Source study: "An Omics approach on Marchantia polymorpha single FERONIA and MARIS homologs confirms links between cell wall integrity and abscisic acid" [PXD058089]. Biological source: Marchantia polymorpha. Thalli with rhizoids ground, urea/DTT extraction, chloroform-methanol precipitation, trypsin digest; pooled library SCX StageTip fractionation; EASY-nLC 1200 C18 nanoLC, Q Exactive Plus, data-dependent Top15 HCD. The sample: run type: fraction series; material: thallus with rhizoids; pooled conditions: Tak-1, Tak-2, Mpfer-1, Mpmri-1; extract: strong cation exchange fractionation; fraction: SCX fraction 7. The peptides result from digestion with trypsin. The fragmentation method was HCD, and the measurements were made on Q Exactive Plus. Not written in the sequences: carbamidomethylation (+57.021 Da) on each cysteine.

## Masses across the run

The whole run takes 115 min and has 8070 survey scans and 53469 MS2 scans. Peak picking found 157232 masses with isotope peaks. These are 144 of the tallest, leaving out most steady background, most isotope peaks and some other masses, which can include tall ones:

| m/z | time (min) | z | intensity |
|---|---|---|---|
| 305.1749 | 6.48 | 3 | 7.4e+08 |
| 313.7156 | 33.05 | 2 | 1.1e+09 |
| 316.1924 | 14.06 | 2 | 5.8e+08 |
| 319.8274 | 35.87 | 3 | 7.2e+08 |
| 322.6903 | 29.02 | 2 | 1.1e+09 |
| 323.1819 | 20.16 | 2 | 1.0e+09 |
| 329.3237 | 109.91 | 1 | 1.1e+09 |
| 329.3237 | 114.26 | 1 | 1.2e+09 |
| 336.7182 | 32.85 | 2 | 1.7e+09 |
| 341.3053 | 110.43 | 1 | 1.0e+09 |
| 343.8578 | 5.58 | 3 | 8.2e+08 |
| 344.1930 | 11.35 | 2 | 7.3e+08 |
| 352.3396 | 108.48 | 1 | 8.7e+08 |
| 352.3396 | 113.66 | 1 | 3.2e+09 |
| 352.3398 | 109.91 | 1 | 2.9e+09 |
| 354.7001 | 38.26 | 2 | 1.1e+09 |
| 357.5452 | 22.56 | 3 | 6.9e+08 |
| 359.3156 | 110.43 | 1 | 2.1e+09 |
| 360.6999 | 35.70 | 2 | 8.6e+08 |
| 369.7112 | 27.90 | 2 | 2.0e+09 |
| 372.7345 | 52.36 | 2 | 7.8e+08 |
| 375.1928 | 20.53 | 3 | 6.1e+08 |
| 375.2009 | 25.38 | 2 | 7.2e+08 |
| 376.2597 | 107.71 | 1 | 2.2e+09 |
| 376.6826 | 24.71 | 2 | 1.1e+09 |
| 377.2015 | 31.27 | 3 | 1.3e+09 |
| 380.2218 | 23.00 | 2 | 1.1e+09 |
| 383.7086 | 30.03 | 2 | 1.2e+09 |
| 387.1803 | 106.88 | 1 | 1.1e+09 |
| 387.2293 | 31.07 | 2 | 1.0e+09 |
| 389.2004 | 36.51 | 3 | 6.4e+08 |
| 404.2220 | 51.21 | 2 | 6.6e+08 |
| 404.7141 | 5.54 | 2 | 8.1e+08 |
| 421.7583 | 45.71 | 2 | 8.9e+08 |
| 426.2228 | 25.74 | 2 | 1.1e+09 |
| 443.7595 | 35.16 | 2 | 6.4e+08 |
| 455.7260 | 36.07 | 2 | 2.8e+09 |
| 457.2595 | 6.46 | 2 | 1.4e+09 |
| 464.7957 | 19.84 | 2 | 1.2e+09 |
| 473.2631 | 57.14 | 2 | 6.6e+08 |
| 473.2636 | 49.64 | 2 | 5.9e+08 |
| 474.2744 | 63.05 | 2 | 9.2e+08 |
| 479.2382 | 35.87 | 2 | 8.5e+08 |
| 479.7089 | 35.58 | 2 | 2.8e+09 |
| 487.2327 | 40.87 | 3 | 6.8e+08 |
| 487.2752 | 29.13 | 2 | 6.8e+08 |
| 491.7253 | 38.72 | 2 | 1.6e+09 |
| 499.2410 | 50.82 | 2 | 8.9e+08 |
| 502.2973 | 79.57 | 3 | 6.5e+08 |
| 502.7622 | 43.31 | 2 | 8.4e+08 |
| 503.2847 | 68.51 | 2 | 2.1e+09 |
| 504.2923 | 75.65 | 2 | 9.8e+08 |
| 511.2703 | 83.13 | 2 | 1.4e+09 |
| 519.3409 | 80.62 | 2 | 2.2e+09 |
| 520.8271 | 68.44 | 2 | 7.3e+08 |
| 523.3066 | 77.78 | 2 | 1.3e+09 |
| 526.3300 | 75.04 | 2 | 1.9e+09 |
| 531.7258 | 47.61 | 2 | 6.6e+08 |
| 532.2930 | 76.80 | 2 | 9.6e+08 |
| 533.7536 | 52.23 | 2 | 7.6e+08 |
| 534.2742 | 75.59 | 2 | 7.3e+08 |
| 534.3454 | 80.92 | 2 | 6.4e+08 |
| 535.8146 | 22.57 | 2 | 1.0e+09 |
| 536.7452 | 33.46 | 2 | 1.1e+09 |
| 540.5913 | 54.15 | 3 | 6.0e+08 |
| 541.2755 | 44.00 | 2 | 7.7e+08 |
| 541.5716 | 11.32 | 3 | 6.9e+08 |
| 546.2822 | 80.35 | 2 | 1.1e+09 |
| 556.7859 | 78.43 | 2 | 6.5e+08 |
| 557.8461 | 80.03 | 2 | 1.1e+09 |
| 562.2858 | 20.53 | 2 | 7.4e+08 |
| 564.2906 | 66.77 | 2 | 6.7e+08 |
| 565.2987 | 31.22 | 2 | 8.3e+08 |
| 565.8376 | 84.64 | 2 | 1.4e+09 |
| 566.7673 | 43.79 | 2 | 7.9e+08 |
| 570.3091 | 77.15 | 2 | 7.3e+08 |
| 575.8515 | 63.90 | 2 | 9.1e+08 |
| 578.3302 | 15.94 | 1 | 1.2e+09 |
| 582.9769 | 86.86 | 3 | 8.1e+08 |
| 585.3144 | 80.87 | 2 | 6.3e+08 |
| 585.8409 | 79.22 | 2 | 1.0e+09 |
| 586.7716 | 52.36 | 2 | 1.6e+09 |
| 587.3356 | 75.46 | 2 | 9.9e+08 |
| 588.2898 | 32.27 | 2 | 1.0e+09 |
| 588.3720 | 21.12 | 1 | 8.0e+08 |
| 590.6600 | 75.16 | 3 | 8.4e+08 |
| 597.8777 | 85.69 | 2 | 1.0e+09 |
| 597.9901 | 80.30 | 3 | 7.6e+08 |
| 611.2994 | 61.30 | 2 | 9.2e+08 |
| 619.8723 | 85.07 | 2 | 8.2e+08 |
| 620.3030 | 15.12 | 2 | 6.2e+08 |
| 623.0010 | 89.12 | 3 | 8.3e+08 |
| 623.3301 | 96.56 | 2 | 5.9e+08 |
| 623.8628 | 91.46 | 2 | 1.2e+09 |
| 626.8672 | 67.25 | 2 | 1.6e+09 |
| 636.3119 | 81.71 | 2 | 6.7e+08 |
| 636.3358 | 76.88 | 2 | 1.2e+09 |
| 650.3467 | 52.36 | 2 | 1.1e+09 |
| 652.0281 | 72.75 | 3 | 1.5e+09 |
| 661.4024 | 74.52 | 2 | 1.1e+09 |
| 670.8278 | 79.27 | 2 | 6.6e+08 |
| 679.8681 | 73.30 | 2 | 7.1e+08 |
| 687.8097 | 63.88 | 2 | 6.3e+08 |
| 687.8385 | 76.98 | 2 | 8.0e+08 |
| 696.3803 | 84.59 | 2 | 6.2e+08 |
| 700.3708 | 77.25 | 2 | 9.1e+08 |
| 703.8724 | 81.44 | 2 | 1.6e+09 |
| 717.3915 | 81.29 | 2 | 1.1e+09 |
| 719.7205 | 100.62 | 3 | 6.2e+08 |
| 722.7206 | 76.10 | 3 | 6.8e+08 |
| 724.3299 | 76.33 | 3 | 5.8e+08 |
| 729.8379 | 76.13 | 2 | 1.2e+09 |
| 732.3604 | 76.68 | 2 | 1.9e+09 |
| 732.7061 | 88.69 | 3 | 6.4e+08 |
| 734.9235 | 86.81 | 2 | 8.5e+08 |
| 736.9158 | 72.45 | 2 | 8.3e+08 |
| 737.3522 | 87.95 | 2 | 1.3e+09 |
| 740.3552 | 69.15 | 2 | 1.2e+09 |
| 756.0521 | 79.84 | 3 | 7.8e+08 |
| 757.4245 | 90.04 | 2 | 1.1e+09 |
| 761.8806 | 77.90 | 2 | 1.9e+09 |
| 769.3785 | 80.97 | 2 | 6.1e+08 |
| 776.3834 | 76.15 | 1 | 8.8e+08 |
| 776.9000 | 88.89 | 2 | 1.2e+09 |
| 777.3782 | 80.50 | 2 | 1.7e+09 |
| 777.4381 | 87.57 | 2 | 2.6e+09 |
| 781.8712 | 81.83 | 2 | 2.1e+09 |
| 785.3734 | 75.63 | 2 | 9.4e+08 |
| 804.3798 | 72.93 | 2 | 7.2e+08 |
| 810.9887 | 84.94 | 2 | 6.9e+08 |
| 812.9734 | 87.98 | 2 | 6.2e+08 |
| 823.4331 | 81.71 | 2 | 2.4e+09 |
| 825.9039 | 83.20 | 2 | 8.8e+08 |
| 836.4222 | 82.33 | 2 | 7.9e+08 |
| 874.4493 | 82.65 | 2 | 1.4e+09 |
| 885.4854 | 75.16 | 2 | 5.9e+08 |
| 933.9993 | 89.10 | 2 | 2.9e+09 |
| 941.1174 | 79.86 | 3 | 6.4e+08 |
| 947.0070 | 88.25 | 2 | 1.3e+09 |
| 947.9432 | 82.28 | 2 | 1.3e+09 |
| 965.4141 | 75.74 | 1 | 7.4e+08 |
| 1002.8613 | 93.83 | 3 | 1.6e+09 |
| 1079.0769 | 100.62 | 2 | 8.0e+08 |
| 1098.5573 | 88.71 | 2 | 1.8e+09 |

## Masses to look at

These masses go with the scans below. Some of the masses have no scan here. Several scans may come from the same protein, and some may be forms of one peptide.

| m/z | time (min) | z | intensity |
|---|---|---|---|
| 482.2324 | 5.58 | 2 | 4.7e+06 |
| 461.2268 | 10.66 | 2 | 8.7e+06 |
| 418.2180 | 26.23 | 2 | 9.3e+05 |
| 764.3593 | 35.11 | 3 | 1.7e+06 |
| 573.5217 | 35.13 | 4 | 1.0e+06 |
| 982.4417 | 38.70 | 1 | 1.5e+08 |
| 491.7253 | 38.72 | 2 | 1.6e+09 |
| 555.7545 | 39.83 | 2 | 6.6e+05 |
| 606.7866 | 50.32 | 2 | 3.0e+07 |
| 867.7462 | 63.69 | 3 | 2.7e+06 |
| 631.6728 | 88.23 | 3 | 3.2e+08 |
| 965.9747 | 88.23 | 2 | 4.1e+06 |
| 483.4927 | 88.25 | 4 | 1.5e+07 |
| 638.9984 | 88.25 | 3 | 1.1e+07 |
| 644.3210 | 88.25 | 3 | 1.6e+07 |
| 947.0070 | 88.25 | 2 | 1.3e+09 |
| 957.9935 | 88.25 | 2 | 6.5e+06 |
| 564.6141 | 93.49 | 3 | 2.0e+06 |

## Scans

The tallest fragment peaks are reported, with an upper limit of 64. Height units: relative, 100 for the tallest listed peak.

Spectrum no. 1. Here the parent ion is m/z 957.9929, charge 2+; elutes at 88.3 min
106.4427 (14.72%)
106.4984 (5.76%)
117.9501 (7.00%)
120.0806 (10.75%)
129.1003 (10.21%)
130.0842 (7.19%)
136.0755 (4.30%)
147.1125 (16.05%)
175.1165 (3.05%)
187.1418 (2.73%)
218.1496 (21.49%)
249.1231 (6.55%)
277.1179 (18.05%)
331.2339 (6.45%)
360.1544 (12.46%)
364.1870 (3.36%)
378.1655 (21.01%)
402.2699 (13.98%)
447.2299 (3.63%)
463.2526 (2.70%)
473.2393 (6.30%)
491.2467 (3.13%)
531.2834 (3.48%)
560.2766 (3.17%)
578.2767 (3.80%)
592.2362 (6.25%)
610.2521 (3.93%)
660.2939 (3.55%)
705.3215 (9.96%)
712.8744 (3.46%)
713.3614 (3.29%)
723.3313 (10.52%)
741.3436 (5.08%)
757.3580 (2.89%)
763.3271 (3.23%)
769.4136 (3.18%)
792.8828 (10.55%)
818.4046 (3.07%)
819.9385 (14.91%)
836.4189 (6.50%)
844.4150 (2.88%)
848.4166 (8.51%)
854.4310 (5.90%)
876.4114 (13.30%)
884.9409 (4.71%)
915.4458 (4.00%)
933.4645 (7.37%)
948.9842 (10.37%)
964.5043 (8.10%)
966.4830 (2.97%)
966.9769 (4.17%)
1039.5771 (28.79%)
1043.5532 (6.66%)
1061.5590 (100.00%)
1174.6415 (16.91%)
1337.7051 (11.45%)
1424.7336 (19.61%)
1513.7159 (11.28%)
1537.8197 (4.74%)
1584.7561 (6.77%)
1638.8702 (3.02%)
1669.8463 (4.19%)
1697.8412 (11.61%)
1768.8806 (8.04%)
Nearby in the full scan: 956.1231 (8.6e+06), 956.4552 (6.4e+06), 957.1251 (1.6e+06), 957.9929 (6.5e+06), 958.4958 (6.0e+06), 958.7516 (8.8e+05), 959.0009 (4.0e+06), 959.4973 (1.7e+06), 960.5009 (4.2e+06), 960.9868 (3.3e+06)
Hits:
#1 FETLSYLPPLSQDALAK + a sodium ion in place of a proton (+21.982 Da) (site open)	0.90
Annotation: 120.0806: immonium F, 129.1003: y1-H2O, 130.0842: y1-NH3, 136.0755: immonium Y, 147.1125: y1, 218.1496: y2, 249.1231: a2, 277.1179: b2, 331.2339: y3, 360.1544: b3-H2O, 364.1870: internal LSY, 378.1655: b3, 402.2699: y4, 463.2526: a4, 473.2393: b4-H2O, 491.2467: b4, 531.2834: y10 2+, 560.2766: b5-H2O, 578.2767: b5, 660.2939: internal PPLSQD(+21.98), 712.8744: y13 2+, 723.3313: b6-H2O, 741.3436: b6, 769.4136: y14 2+, 819.9385: y15 2+, 836.4189: b7-H2O, 854.4310: b7, 933.4645: b8-H2O, 948.9842: p-H2O 2+, 964.5043: y9, 1043.5532: y10-H2O, 1061.5590: y10, 1174.6415: y11, 1337.7051: y12, 1424.7336: y13, 1513.7159: b13, 1537.8197: y14, 1584.7561: b14, 1638.8702: y15, 1669.8463: a15, 1697.8412: b15, 1768.8806: b16

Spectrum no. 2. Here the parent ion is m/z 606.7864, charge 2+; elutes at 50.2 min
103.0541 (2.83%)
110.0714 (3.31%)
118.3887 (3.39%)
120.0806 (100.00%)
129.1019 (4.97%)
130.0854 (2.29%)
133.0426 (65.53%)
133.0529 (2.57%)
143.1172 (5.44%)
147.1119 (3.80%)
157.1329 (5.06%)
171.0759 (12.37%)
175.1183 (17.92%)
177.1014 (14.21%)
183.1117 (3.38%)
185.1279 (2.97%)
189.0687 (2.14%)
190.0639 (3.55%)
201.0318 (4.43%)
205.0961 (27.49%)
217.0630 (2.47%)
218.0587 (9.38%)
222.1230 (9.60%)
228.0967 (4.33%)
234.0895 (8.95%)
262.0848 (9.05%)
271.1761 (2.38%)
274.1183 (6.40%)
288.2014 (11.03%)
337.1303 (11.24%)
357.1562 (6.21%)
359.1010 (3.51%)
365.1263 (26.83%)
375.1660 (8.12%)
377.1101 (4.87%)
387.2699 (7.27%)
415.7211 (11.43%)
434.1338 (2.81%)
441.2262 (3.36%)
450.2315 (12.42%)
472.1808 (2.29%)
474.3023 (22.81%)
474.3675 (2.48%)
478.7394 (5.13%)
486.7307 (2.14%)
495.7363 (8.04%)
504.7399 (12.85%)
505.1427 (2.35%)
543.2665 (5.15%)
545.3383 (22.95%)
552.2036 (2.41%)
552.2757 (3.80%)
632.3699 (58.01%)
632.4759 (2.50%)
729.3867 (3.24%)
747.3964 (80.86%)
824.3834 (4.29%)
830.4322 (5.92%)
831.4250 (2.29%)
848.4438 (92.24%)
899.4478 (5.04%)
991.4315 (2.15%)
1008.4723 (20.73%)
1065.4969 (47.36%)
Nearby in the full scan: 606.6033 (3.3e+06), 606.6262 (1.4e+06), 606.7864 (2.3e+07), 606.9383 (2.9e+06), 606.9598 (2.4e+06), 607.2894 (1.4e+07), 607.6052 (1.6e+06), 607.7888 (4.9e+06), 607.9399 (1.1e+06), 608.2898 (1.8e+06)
Hits:
#1 FGCTDSASVLR	0.99
Annotation: 120.0806: immonium F, 133.0426: immonium C(cam), 175.1183: y1, 177.1014: a2, 190.0639: internal GC-CO, 205.0961: b2, 218.0587: internal GC, 234.0895: internal CT-CO, 262.0848: internal CT, 271.1761: y2-NH3, 288.2014: y2, 337.1303: a3, 359.1010: internal CTD-H2O, 365.1263: b3, 377.1101: internal CTD, 387.2699: y3, 415.7211: y8-H2O 2+, 434.1338: internal GCTD, 474.3023: y4, 495.7363: y9-H2O 2+, 504.7399: y9 2+, 545.3383: y5, 632.3699: y6, 729.3867: y7-H2O, 747.3964: y7, 830.4322: y8-H2O, 831.4250: y8-NH3, 848.4438: y8, 1008.4723: y9, 1065.4969: y10

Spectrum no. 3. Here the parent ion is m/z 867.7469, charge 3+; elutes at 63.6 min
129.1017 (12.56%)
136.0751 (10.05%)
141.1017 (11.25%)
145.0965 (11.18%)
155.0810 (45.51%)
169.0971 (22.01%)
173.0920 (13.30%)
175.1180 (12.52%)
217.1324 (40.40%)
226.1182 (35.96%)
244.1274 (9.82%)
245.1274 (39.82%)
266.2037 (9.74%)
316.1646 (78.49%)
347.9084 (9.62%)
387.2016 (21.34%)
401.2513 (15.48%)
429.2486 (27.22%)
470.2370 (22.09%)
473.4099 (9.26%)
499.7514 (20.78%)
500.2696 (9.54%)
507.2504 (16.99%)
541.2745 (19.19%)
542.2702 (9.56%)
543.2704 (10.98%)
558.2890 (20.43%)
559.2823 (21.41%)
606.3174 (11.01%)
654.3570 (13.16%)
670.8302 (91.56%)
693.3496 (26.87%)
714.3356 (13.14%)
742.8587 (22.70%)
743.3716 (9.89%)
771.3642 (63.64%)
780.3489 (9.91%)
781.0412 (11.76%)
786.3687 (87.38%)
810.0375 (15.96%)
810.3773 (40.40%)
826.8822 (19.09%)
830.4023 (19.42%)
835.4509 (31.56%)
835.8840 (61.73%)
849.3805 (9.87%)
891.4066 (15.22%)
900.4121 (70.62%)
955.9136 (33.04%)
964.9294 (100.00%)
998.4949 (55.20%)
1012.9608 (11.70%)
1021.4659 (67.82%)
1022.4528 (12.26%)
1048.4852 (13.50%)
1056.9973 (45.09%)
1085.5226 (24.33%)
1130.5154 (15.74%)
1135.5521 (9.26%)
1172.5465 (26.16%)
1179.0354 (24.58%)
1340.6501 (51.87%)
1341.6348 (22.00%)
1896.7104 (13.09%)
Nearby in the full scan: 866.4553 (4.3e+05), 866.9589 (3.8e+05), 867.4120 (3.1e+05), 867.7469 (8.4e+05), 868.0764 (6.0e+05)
Hits:
#1 ATAPFAIEEEGGSPASSPAHSVSSGTR at M+1	0.99
Annotation: 141.1017: internal AP-CO, 145.0965: a2, 155.0810: b2-H2O, 169.0971: internal AP, 173.0920: b2, 175.1180: y1, 226.1182: b3-H2O, 244.1274: b3, 245.1274: y5-H2O 2+, 316.1646: y3-NH3, 387.2016: internal APFA, 429.2486: internal PFAI, 470.2370: b5-H2O, 499.7514: y10 2+, 507.2504: y5, 541.2745: b6-H2O, 543.2704: y11 2+, 558.2890: internal PFAIE, 559.2823: b6, 606.3174: y6, 654.3570: b7-H2O, 670.8302: y14 2+, 693.3496: y7, 714.3356: y15 2+, 742.8587: y16 2+, 771.3642: y17 2+, 786.3687: y24 3+, 826.8822: y18-H2O 2+, 830.4023: y8, 835.8840: y18 2+, 891.4066: y19-H2O 2+, 900.4121: y19 2+, 955.9136: y20-H2O 2+, 964.9294: y20 2+, 998.4949: y10, 1012.9608: y21-NH3 2+, 1021.4659: y21 2+, 1048.4852: y22-NH3 2+, 1056.9973: y22 2+, 1085.5226: y11, 1130.5154: y23 2+, 1172.5465: y12, 1179.0354: y24 2+, 1340.6501: y14

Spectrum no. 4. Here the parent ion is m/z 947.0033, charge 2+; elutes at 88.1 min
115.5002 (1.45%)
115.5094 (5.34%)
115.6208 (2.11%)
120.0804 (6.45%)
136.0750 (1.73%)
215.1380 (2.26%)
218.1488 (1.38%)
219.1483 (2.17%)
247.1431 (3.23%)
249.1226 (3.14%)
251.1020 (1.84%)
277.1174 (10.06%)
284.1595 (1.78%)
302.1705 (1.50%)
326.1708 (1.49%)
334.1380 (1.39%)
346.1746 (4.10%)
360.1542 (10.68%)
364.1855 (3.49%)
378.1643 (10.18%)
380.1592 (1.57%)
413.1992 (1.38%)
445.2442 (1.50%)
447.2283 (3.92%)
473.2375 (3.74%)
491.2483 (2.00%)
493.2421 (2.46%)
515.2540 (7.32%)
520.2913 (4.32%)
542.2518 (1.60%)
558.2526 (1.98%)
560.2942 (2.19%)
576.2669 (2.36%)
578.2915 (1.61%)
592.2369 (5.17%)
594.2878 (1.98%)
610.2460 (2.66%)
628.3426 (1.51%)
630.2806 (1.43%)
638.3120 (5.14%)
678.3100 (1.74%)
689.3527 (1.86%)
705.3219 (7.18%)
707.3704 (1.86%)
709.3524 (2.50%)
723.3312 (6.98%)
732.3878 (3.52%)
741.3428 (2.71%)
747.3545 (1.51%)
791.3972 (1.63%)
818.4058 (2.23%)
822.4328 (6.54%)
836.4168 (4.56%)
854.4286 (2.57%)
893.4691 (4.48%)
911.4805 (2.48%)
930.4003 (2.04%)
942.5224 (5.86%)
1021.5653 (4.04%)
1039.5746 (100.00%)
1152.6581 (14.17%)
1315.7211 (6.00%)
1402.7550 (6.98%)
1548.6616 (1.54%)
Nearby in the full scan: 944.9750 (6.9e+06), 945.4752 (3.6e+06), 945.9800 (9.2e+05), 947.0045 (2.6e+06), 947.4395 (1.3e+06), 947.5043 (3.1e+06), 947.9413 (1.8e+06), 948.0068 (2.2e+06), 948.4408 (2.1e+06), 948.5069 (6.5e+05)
Against scan 1, the neutral mass is about 21.98 Da lighter. Recurring here: that scan's b2, b3, b4, b6, b7 and y2. Moved by the same mass, divided by the ion's charge: that scan's y9 to 942.5224, y10 to 1039.5746, y10 2+ to 520.2913, y11 to 1152.6581, y12 to 1315.7211.
Hits:
#1 FETLSYLPPLSQDALAK	0.99
Annotation: 120.0804: immonium F, 136.0750: immonium Y, 215.1380: internal TL, 218.1488: y2, 249.1226: a2, 251.1020: internal SY, 277.1174: b2, 284.1595: internal TLS-H2O, 302.1705: internal TLS, 346.1746: internal LSY-H2O, 360.1542: b3-H2O, 364.1855: internal LSY, 378.1643: b3, 473.2375: b4-H2O, 491.2483: b4, 520.2913: y10 2+, 638.3120: internal PPLSQD, 723.3312: b6-H2O, 732.3878: y7, 741.3428: b6, 836.4168: b7-H2O, 854.4286: b7, 942.5224: y9, 1021.5653: y10-H2O, 1039.5746: y10, 1152.6581: y11, 1315.7211: y12, 1402.7550: y13

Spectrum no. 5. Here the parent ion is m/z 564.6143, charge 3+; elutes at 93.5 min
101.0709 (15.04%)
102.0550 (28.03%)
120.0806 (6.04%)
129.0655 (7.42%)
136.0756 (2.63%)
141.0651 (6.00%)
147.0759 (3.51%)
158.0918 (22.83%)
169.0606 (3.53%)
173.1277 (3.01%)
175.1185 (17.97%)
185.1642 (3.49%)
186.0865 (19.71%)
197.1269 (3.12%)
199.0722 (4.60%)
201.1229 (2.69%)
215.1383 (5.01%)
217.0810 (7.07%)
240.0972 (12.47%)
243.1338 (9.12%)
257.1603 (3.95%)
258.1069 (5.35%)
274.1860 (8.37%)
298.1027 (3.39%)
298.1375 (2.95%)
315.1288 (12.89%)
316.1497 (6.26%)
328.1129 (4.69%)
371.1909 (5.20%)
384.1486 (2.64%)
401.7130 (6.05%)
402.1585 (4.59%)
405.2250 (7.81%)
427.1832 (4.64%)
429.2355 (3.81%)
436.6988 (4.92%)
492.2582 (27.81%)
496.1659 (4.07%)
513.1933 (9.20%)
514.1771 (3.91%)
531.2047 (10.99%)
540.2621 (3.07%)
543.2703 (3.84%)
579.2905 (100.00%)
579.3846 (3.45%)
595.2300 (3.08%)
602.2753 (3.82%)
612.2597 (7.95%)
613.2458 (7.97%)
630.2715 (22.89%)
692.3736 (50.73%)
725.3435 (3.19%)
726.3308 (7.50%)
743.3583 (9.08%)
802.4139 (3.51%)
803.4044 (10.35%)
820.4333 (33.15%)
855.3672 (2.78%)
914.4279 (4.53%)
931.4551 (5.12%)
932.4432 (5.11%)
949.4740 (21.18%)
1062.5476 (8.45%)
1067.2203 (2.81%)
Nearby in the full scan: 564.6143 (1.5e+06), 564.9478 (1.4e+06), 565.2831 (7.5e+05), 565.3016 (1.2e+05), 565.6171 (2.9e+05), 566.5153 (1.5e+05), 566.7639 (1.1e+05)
Hits:
#1 NAESEVLEQLSSMVR	0.99
Annotation: 101.0709: immonium Q, 102.0550: immonium E, 158.0918: a2, 169.0606: b2-NH3, 173.1277: internal LS-CO, 175.1185: y1, 186.0865: b2, 199.0722: internal ES-H2O, 201.1229: internal LS, 215.1383: internal LE-CO, 217.0810: internal ES, 240.0972: internal EQ-H2O, 243.1338: internal LE, 257.1603: y2-NH3, 258.1069: internal EQ, 274.1860: y2, 298.1027: b3-NH3, 298.1375: internal SEV-H2O, 315.1288: b3, 316.1497: internal SEV, 371.1909: internal LEQ, 384.1486: b4-H2O, 401.7130: y7-H2O 2+, 402.1585: b4, 405.2250: y3, 429.2355: internal SEVL, 492.2582: y4, 513.1933: b5-H2O, 514.1771: b5-NH3, 531.2047: b5, 579.2905: y5, 602.2753: a6, 612.2597: b6-H2O, 613.2458: b6-NH3, 630.2715: b6, 692.3736: y6, 725.3435: b7-H2O, 726.3308: b7-NH3, 743.3583: b7, 802.4139: y7-H2O, 803.4044: y7-NH3, 820.4333: y7, 855.3672: b8-NH3, 931.4551: y8-H2O, 932.4432: y8-NH3, 949.4740: y8, 1062.5476: y9

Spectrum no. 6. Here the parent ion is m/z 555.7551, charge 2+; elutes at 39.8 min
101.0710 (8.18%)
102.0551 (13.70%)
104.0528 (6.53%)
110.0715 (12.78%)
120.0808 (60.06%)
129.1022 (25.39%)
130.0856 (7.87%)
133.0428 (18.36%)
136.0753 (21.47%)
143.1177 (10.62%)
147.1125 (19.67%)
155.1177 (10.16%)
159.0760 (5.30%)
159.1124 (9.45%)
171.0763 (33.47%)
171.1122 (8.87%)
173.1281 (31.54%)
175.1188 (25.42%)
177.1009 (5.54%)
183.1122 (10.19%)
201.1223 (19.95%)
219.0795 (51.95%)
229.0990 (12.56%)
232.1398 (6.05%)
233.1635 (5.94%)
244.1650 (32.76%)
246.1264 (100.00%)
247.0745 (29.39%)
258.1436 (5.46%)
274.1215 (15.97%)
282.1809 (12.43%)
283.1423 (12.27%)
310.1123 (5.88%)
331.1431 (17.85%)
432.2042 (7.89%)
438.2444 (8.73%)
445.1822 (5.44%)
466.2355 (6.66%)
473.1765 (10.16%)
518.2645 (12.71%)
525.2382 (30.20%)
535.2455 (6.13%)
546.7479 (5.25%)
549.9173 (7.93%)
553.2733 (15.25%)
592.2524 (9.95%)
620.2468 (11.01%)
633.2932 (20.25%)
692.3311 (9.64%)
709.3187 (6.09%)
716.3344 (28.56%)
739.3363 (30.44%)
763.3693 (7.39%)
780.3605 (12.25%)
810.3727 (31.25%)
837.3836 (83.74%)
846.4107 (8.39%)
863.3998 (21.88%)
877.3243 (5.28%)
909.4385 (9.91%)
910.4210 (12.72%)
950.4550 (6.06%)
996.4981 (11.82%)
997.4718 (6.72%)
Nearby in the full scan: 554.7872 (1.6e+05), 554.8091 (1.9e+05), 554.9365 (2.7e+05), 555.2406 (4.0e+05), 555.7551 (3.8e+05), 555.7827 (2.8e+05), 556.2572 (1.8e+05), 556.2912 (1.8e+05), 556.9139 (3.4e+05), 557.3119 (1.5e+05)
Hits:
#1 CLGFDNTRQ	0.99
Annotation: 101.0710: immonium Q, 120.0808: immonium F, 133.0428: a1, 246.1264: a2, 274.1215: b2, 331.1431: b3, 518.2645: y4, 546.7479: p-H2O 2+, 633.2932: y5, 780.3605: y6, 837.3836: y7

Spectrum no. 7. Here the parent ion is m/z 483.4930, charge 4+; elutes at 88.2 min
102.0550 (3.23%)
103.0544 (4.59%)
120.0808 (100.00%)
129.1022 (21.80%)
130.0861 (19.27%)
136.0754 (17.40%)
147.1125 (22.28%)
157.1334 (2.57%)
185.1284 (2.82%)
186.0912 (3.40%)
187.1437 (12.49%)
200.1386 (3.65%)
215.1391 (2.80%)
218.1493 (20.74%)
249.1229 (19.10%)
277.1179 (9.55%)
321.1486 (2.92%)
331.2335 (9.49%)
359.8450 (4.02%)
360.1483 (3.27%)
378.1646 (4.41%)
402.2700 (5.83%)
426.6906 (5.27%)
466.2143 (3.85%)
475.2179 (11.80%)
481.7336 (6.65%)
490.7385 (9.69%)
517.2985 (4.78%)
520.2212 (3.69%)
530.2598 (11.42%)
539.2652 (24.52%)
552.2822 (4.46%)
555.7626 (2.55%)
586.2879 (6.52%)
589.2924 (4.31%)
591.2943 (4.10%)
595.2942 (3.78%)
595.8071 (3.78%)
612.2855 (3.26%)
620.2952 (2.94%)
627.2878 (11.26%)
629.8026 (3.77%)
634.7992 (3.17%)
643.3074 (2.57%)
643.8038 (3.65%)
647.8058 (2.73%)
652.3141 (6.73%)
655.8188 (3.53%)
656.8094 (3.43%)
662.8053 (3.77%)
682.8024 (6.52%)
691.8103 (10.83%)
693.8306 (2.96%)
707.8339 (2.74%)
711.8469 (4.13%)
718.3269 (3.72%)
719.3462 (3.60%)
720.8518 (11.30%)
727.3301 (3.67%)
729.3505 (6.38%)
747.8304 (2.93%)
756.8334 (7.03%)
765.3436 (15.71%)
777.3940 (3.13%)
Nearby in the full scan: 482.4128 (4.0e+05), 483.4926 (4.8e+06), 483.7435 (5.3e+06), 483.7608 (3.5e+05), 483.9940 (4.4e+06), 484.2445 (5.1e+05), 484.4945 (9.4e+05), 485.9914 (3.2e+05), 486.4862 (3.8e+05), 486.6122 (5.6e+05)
Compared with scan 4, the neutral mass is about 37.95 Da heavier. Recurring here: scan 4's b2, b3 and y2. Moved by the same mass, divided by the ion's charge: scan 4's y10 2+ to 539.2652.
Hits:
#1 FETLSYLPPLSQDALAK with a calcium ion in place of two protons (+37.947 Da) (unlocalised)	0.90
Annotation: 102.0550: immonium E, 120.0808: immonium F, 129.1022: y1-H2O, 130.0861: y1-NH3, 136.0754: immonium Y, 147.1125: y1, 157.1334: internal AL-CO, 185.1284: internal AL, 187.1437: internal TL-CO, 200.1386: y2-H2O, 215.1391: internal TL, 218.1493: y2, 249.1229: a2, 277.1179: b2, 331.2335: y3, 378.1646: b3, 402.2700: y4, 481.7336: y9-H2O 2+, 490.7385: y9 2+, 530.2598: y10-H2O 2+, 539.2652: y10 2+, 595.8071: y11 2+, 711.8469: y13-H2O 2+, 720.8518: y13 2+, 777.3940: y14 2+

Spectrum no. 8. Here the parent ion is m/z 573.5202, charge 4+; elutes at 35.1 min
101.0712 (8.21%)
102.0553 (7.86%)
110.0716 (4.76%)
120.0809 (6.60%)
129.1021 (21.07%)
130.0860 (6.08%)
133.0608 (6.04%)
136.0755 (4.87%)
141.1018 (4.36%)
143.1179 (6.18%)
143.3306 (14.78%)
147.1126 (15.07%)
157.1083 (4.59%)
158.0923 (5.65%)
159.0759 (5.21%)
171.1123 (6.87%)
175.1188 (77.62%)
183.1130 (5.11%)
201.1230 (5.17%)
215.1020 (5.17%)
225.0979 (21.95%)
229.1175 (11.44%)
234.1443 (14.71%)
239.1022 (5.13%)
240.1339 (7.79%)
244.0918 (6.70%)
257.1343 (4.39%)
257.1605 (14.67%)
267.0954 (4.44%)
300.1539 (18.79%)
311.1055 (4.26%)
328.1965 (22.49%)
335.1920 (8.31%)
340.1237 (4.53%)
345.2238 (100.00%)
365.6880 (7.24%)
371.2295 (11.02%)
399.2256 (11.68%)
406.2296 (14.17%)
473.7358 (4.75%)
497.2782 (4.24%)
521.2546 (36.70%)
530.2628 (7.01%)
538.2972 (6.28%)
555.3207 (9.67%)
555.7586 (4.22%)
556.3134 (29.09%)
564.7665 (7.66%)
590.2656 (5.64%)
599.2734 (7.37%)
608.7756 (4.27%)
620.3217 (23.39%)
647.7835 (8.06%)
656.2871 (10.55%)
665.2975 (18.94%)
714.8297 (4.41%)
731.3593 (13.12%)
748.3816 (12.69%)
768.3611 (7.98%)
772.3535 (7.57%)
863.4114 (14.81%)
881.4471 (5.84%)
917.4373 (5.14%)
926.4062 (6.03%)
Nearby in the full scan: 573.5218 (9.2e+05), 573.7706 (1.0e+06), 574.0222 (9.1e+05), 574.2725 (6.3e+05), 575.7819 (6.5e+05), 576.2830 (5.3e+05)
Hits:
#1 SHDSEKLETTSNVDQVDATSK	0.99
Annotation: 101.0712: immonium Q, 102.0553: immonium E, 110.0716: immonium H, 129.1021: y1-H2O, 130.0860: y1-NH3, 147.1126: y1, 225.0979: b2, 234.1443: y2, 335.1920: y3, 340.1237: b3, 365.6880: y7-H2O 2+, 371.2295: internal EKL, 406.2296: y4, 521.2546: y5, 555.7586: b10-H2O 2+, 564.7665: b10 2+, 599.2734: b11-H2O 2+, 620.3217: y6, 656.2871: b12-H2O 2+, 665.2975: b12 2+, 714.8297: b13 2+, 731.3593: y7-NH3, 748.3816: y7, 772.3535: b14 2+, 863.4114: y8

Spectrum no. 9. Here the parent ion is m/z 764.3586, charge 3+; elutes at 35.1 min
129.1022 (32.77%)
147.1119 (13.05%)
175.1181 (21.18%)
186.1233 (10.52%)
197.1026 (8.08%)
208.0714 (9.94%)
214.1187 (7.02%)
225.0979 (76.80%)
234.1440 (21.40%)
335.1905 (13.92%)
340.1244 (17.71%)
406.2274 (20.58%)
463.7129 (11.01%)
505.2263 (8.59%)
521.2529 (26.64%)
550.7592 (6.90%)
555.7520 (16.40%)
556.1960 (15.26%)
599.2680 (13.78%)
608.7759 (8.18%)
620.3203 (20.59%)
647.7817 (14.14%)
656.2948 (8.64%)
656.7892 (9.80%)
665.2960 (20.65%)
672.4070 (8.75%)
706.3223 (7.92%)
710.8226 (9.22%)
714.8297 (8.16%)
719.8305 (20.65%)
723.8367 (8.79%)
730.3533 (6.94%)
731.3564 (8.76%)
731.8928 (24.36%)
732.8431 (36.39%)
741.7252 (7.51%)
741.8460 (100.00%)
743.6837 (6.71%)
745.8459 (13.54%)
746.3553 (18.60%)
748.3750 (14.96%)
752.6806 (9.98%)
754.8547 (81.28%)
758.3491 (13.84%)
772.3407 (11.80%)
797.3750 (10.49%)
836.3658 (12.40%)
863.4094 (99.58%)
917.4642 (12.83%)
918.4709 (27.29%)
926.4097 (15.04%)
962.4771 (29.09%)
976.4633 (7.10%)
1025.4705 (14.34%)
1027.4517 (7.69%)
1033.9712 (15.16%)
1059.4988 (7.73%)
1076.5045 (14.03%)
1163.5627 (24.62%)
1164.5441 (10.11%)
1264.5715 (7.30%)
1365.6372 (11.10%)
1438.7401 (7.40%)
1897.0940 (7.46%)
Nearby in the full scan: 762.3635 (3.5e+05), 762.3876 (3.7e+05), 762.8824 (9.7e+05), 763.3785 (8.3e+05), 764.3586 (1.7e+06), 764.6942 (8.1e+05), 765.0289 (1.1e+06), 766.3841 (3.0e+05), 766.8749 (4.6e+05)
Same neutral mass as scan 8, in a different charge state and at about the same time. The peaks in common include scan 8's y1, y2, y3, y4, y5, y6, y7 and y8.
Hits:
#1 SHDSEKLETTSNVDQVDATSK	0.99
Annotation: 129.1022: y1-H2O, 147.1119: y1, 186.1233: internal NV-CO, 197.1026: a2, 214.1187: internal NV, 225.0979: b2, 234.1440: y2, 335.1905: y3, 340.1244: b3, 406.2274: y4, 463.7129: b8 2+, 505.2263: b9-H2O 2+, 521.2529: y5, 555.7520: b10-H2O 2+, 556.1960: b5, 599.2680: b11-H2O 2+, 620.3203: y6, 656.2948: b12-H2O 2+, 656.7892: b12-NH3 2+, 665.2960: b12 2+, 706.3223: b13-NH3 2+, 714.8297: b13 2+, 731.3564: y7-NH3, 748.3750: y7, 758.3491: p-H2O 3+, 772.3407: b14 2+, 797.3750: b7, 836.3658: b15 2+, 863.4094: y8, 926.4097: b8, 962.4771: y9, 976.4633: y18 2+, 1025.4705: y19-NH3 2+, 1027.4517: b9, 1033.9712: y19 2+, 1059.4988: y10-NH3, 1076.5045: y10, 1163.5627: y11, 1264.5715: y12, 1365.6372: y13

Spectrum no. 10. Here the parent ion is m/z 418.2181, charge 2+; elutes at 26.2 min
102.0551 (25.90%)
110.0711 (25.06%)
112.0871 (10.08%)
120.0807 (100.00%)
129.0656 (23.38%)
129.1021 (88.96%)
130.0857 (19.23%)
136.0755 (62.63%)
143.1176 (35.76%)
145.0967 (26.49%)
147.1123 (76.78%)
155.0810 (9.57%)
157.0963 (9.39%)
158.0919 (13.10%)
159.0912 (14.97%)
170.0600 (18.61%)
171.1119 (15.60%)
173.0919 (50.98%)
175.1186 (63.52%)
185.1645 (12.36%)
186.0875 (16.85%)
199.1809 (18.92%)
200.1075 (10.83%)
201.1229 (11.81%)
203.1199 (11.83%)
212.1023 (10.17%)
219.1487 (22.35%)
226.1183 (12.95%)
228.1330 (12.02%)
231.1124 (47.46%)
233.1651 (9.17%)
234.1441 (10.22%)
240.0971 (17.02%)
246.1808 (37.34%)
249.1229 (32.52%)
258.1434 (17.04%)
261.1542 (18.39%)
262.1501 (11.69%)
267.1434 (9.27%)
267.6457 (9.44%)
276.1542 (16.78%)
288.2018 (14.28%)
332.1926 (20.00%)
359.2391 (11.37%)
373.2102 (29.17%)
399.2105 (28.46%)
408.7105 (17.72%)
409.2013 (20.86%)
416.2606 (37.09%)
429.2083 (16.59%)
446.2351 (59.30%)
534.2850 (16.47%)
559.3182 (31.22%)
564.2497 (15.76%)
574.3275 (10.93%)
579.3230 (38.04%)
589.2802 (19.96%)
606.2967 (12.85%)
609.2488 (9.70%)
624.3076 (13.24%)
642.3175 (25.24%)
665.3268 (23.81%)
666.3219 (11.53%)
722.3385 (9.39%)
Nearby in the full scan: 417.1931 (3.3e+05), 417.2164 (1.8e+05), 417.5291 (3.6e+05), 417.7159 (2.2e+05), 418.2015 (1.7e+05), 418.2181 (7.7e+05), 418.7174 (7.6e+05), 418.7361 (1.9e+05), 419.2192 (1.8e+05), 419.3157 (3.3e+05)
Hits: unidentified

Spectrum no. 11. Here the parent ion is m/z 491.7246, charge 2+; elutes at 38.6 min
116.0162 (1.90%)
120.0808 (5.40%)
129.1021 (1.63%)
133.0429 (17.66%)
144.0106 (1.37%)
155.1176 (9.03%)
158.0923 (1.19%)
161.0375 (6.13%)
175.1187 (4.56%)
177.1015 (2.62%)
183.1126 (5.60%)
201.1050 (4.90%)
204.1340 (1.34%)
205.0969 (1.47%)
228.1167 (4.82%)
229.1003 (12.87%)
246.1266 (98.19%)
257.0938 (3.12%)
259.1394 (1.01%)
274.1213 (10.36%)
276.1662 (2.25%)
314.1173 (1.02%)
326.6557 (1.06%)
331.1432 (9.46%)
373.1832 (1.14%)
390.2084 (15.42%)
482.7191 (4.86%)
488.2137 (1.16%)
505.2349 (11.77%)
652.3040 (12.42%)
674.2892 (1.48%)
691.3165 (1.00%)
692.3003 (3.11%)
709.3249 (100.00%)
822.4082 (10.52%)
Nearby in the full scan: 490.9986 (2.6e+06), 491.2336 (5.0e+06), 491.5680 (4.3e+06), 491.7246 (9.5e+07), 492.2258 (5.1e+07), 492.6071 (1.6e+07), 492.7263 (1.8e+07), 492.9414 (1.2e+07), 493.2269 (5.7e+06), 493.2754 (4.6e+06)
Against scan 6, this peptide measures about 128.06 Da lighter. The peaks in common include scan 6's b2 and b3. Moved by the same mass: scan 6's y4 to 390.2084 (y3 here), y5 to 505.2349 (y4 here), y6 to 652.3040 (y5 here), y7 to 709.3249 (y6 here).
Hits:
#1 CLGFDNTR	0.99
Annotation: 120.0808: immonium F, 133.0429: a1, 158.0923: y1-NH3, 175.1187: y1, 177.1015: internal GF-CO, 205.0969: internal GF, 246.1266: a2, 259.1394: y2-NH3, 274.1213: b2, 276.1662: y2, 326.6557: y5 2+, 331.1432: b3, 373.1832: y3-NH3, 390.2084: y3, 482.7191: p-H2O 2+, 488.2137: y4-NH3, 505.2349: y4, 652.3040: y5, 691.3165: y6-H2O, 692.3003: y6-NH3, 709.3249: y6, 822.4082: y7

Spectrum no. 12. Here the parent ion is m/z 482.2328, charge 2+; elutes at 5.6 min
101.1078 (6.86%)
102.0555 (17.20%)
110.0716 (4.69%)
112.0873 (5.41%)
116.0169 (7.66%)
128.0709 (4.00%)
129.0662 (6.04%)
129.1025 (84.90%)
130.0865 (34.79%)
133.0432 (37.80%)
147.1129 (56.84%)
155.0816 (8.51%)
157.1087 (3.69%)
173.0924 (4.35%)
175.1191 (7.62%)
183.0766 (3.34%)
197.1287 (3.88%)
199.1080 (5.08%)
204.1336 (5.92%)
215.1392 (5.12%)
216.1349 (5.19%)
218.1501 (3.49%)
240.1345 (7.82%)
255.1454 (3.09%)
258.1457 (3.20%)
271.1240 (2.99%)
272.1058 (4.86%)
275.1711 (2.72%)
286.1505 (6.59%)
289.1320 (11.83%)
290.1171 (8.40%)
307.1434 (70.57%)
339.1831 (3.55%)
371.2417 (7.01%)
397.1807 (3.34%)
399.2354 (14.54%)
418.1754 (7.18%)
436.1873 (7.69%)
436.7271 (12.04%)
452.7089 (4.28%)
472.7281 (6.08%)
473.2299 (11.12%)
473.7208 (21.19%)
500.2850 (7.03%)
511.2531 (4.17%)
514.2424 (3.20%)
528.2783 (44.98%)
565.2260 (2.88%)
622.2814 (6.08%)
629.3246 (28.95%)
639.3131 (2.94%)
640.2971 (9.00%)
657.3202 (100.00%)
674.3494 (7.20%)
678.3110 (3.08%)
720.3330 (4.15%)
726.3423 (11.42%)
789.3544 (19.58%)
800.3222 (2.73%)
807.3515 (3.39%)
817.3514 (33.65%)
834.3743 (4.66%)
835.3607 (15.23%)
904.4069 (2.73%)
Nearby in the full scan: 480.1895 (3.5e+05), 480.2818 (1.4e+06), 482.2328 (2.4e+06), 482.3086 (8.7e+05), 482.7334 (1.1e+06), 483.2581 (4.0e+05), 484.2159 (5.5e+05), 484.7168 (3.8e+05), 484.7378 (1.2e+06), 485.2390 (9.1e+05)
Hits:
#1 REIEECK	0.99
Annotation: 101.1078: immonium K, 102.0555: immonium E, 112.0873: immonium R-NH3, 129.1025: y1-H2O, 130.0865: y1-NH3, 133.0432: immonium C(cam), 147.1129: y1, 286.1505: b2, 289.1320: y2-H2O, 290.1171: y2-NH3, 307.1434: y2, 371.2417: a3, 399.2354: b3, 418.1754: y3-H2O, 436.1873: y3, 473.2299: p-H2O 2+, 473.7208: p-NH3 2+, 500.2850: a4, 511.2531: b4-NH3, 528.2783: b4, 565.2260: y4, 629.3246: a5, 639.3131: b5-H2O, 640.2971: b5-NH3, 657.3202: b5, 678.3110: y5, 789.3544: a6, 800.3222: b6-NH3, 807.3515: y6, 817.3514: b6

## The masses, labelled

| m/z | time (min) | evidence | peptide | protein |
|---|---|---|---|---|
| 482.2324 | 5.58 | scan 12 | REIEECK | Ribulose bisphosphate carboxylase small subunit domain-containing protein (A0AAF6B6U5) |
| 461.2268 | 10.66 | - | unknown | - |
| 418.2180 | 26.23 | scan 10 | unknown | - |
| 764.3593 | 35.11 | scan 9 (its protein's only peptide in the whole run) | SHDSEKLETTSNVDQVDATSK | BEACH domain-containing protein (A0AAF6ASZ3) (rests on one peptide) |
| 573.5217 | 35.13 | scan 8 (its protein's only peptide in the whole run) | SHDSEKLETTSNVDQVDATSK | BEACH domain-containing protein (A0AAF6ASZ3) (rests on one peptide) |
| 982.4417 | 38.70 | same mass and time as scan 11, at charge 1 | CLGFDNTR | Ribulose bisphosphate carboxylase small subunit domain-containing protein (A0AAF6B6U5) |
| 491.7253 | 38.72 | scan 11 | CLGFDNTR | Ribulose bisphosphate carboxylase small subunit domain-containing protein (A0AAF6B6U5) |
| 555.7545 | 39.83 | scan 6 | CLGFDNTRQ | Ribulose bisphosphate carboxylase small subunit domain-containing protein (A0AAF6B6U5) |
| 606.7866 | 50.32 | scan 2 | FGCTDSASVLR | Ribulose bisphosphate carboxylase small subunit domain-containing protein (A0AAF6B6U5) |
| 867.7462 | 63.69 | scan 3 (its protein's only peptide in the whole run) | ATAPFAIEEEGGSPASSPAHSVSSGTR at M+1 | BEACH domain-containing protein (A0AAF6ASZ3) (rests on one peptide) |
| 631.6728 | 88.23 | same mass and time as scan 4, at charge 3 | FETLSYLPPLSQDALAK | Ribulose bisphosphate carboxylase small subunit domain-containing protein (A0AAF6B6U5) |
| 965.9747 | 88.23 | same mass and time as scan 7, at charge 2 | FETLSYLPPLSQDALAK and a calcium ion in place of two protons (+37.947 Da), position not fixed by the fragments | Ribulose bisphosphate carboxylase small subunit domain-containing protein (A0AAF6B6U5) |
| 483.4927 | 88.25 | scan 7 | FETLSYLPPLSQDALAK and a calcium ion in place of two protons (+37.947 Da), position not fixed by the fragments | Ribulose bisphosphate carboxylase small subunit domain-containing protein (A0AAF6B6U5) |
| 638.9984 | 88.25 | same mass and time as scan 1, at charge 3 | FETLSYLPPLSQDALAK plus a sodium ion in place of a proton (+21.982 Da), site not determined | Ribulose bisphosphate carboxylase small subunit domain-containing protein (A0AAF6B6U5) |
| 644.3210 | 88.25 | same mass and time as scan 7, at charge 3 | FETLSYLPPLSQDALAK with a calcium ion in place of two protons (+37.947 Da) (unlocalised) | Ribulose bisphosphate carboxylase small subunit domain-containing protein (A0AAF6B6U5) |
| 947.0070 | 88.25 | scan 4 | FETLSYLPPLSQDALAK | Ribulose bisphosphate carboxylase small subunit domain-containing protein (A0AAF6B6U5) |
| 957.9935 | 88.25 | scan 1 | FETLSYLPPLSQDALAK, carrying a sodium ion in place of a proton (+21.982 Da) at an undetermined site | Ribulose bisphosphate carboxylase small subunit domain-containing protein (A0AAF6B6U5) |
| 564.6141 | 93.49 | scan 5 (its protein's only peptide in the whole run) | NAESEVLEQLSSMVR | shikimate kinase (A0A176VS43) (rests on one peptide) |

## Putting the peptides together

- Scans 1, 2, 4, 6, 7, 11 and 12: 5 peptides of Ribulose bisphosphate carboxylase small subunit domain-containing protein (Mp_4g06040, A0AAF6B6U5). These scans cover residues 133-149, 160-168 and 178-194 of its 248 residues.
- Scans 3, 8 and 9: 2 peptides of BEACH domain-containing protein (Mp_1g22060, A0AAF6ASZ3). These scans cover residues 111-137 and 2558-2578 of its 3476 residues.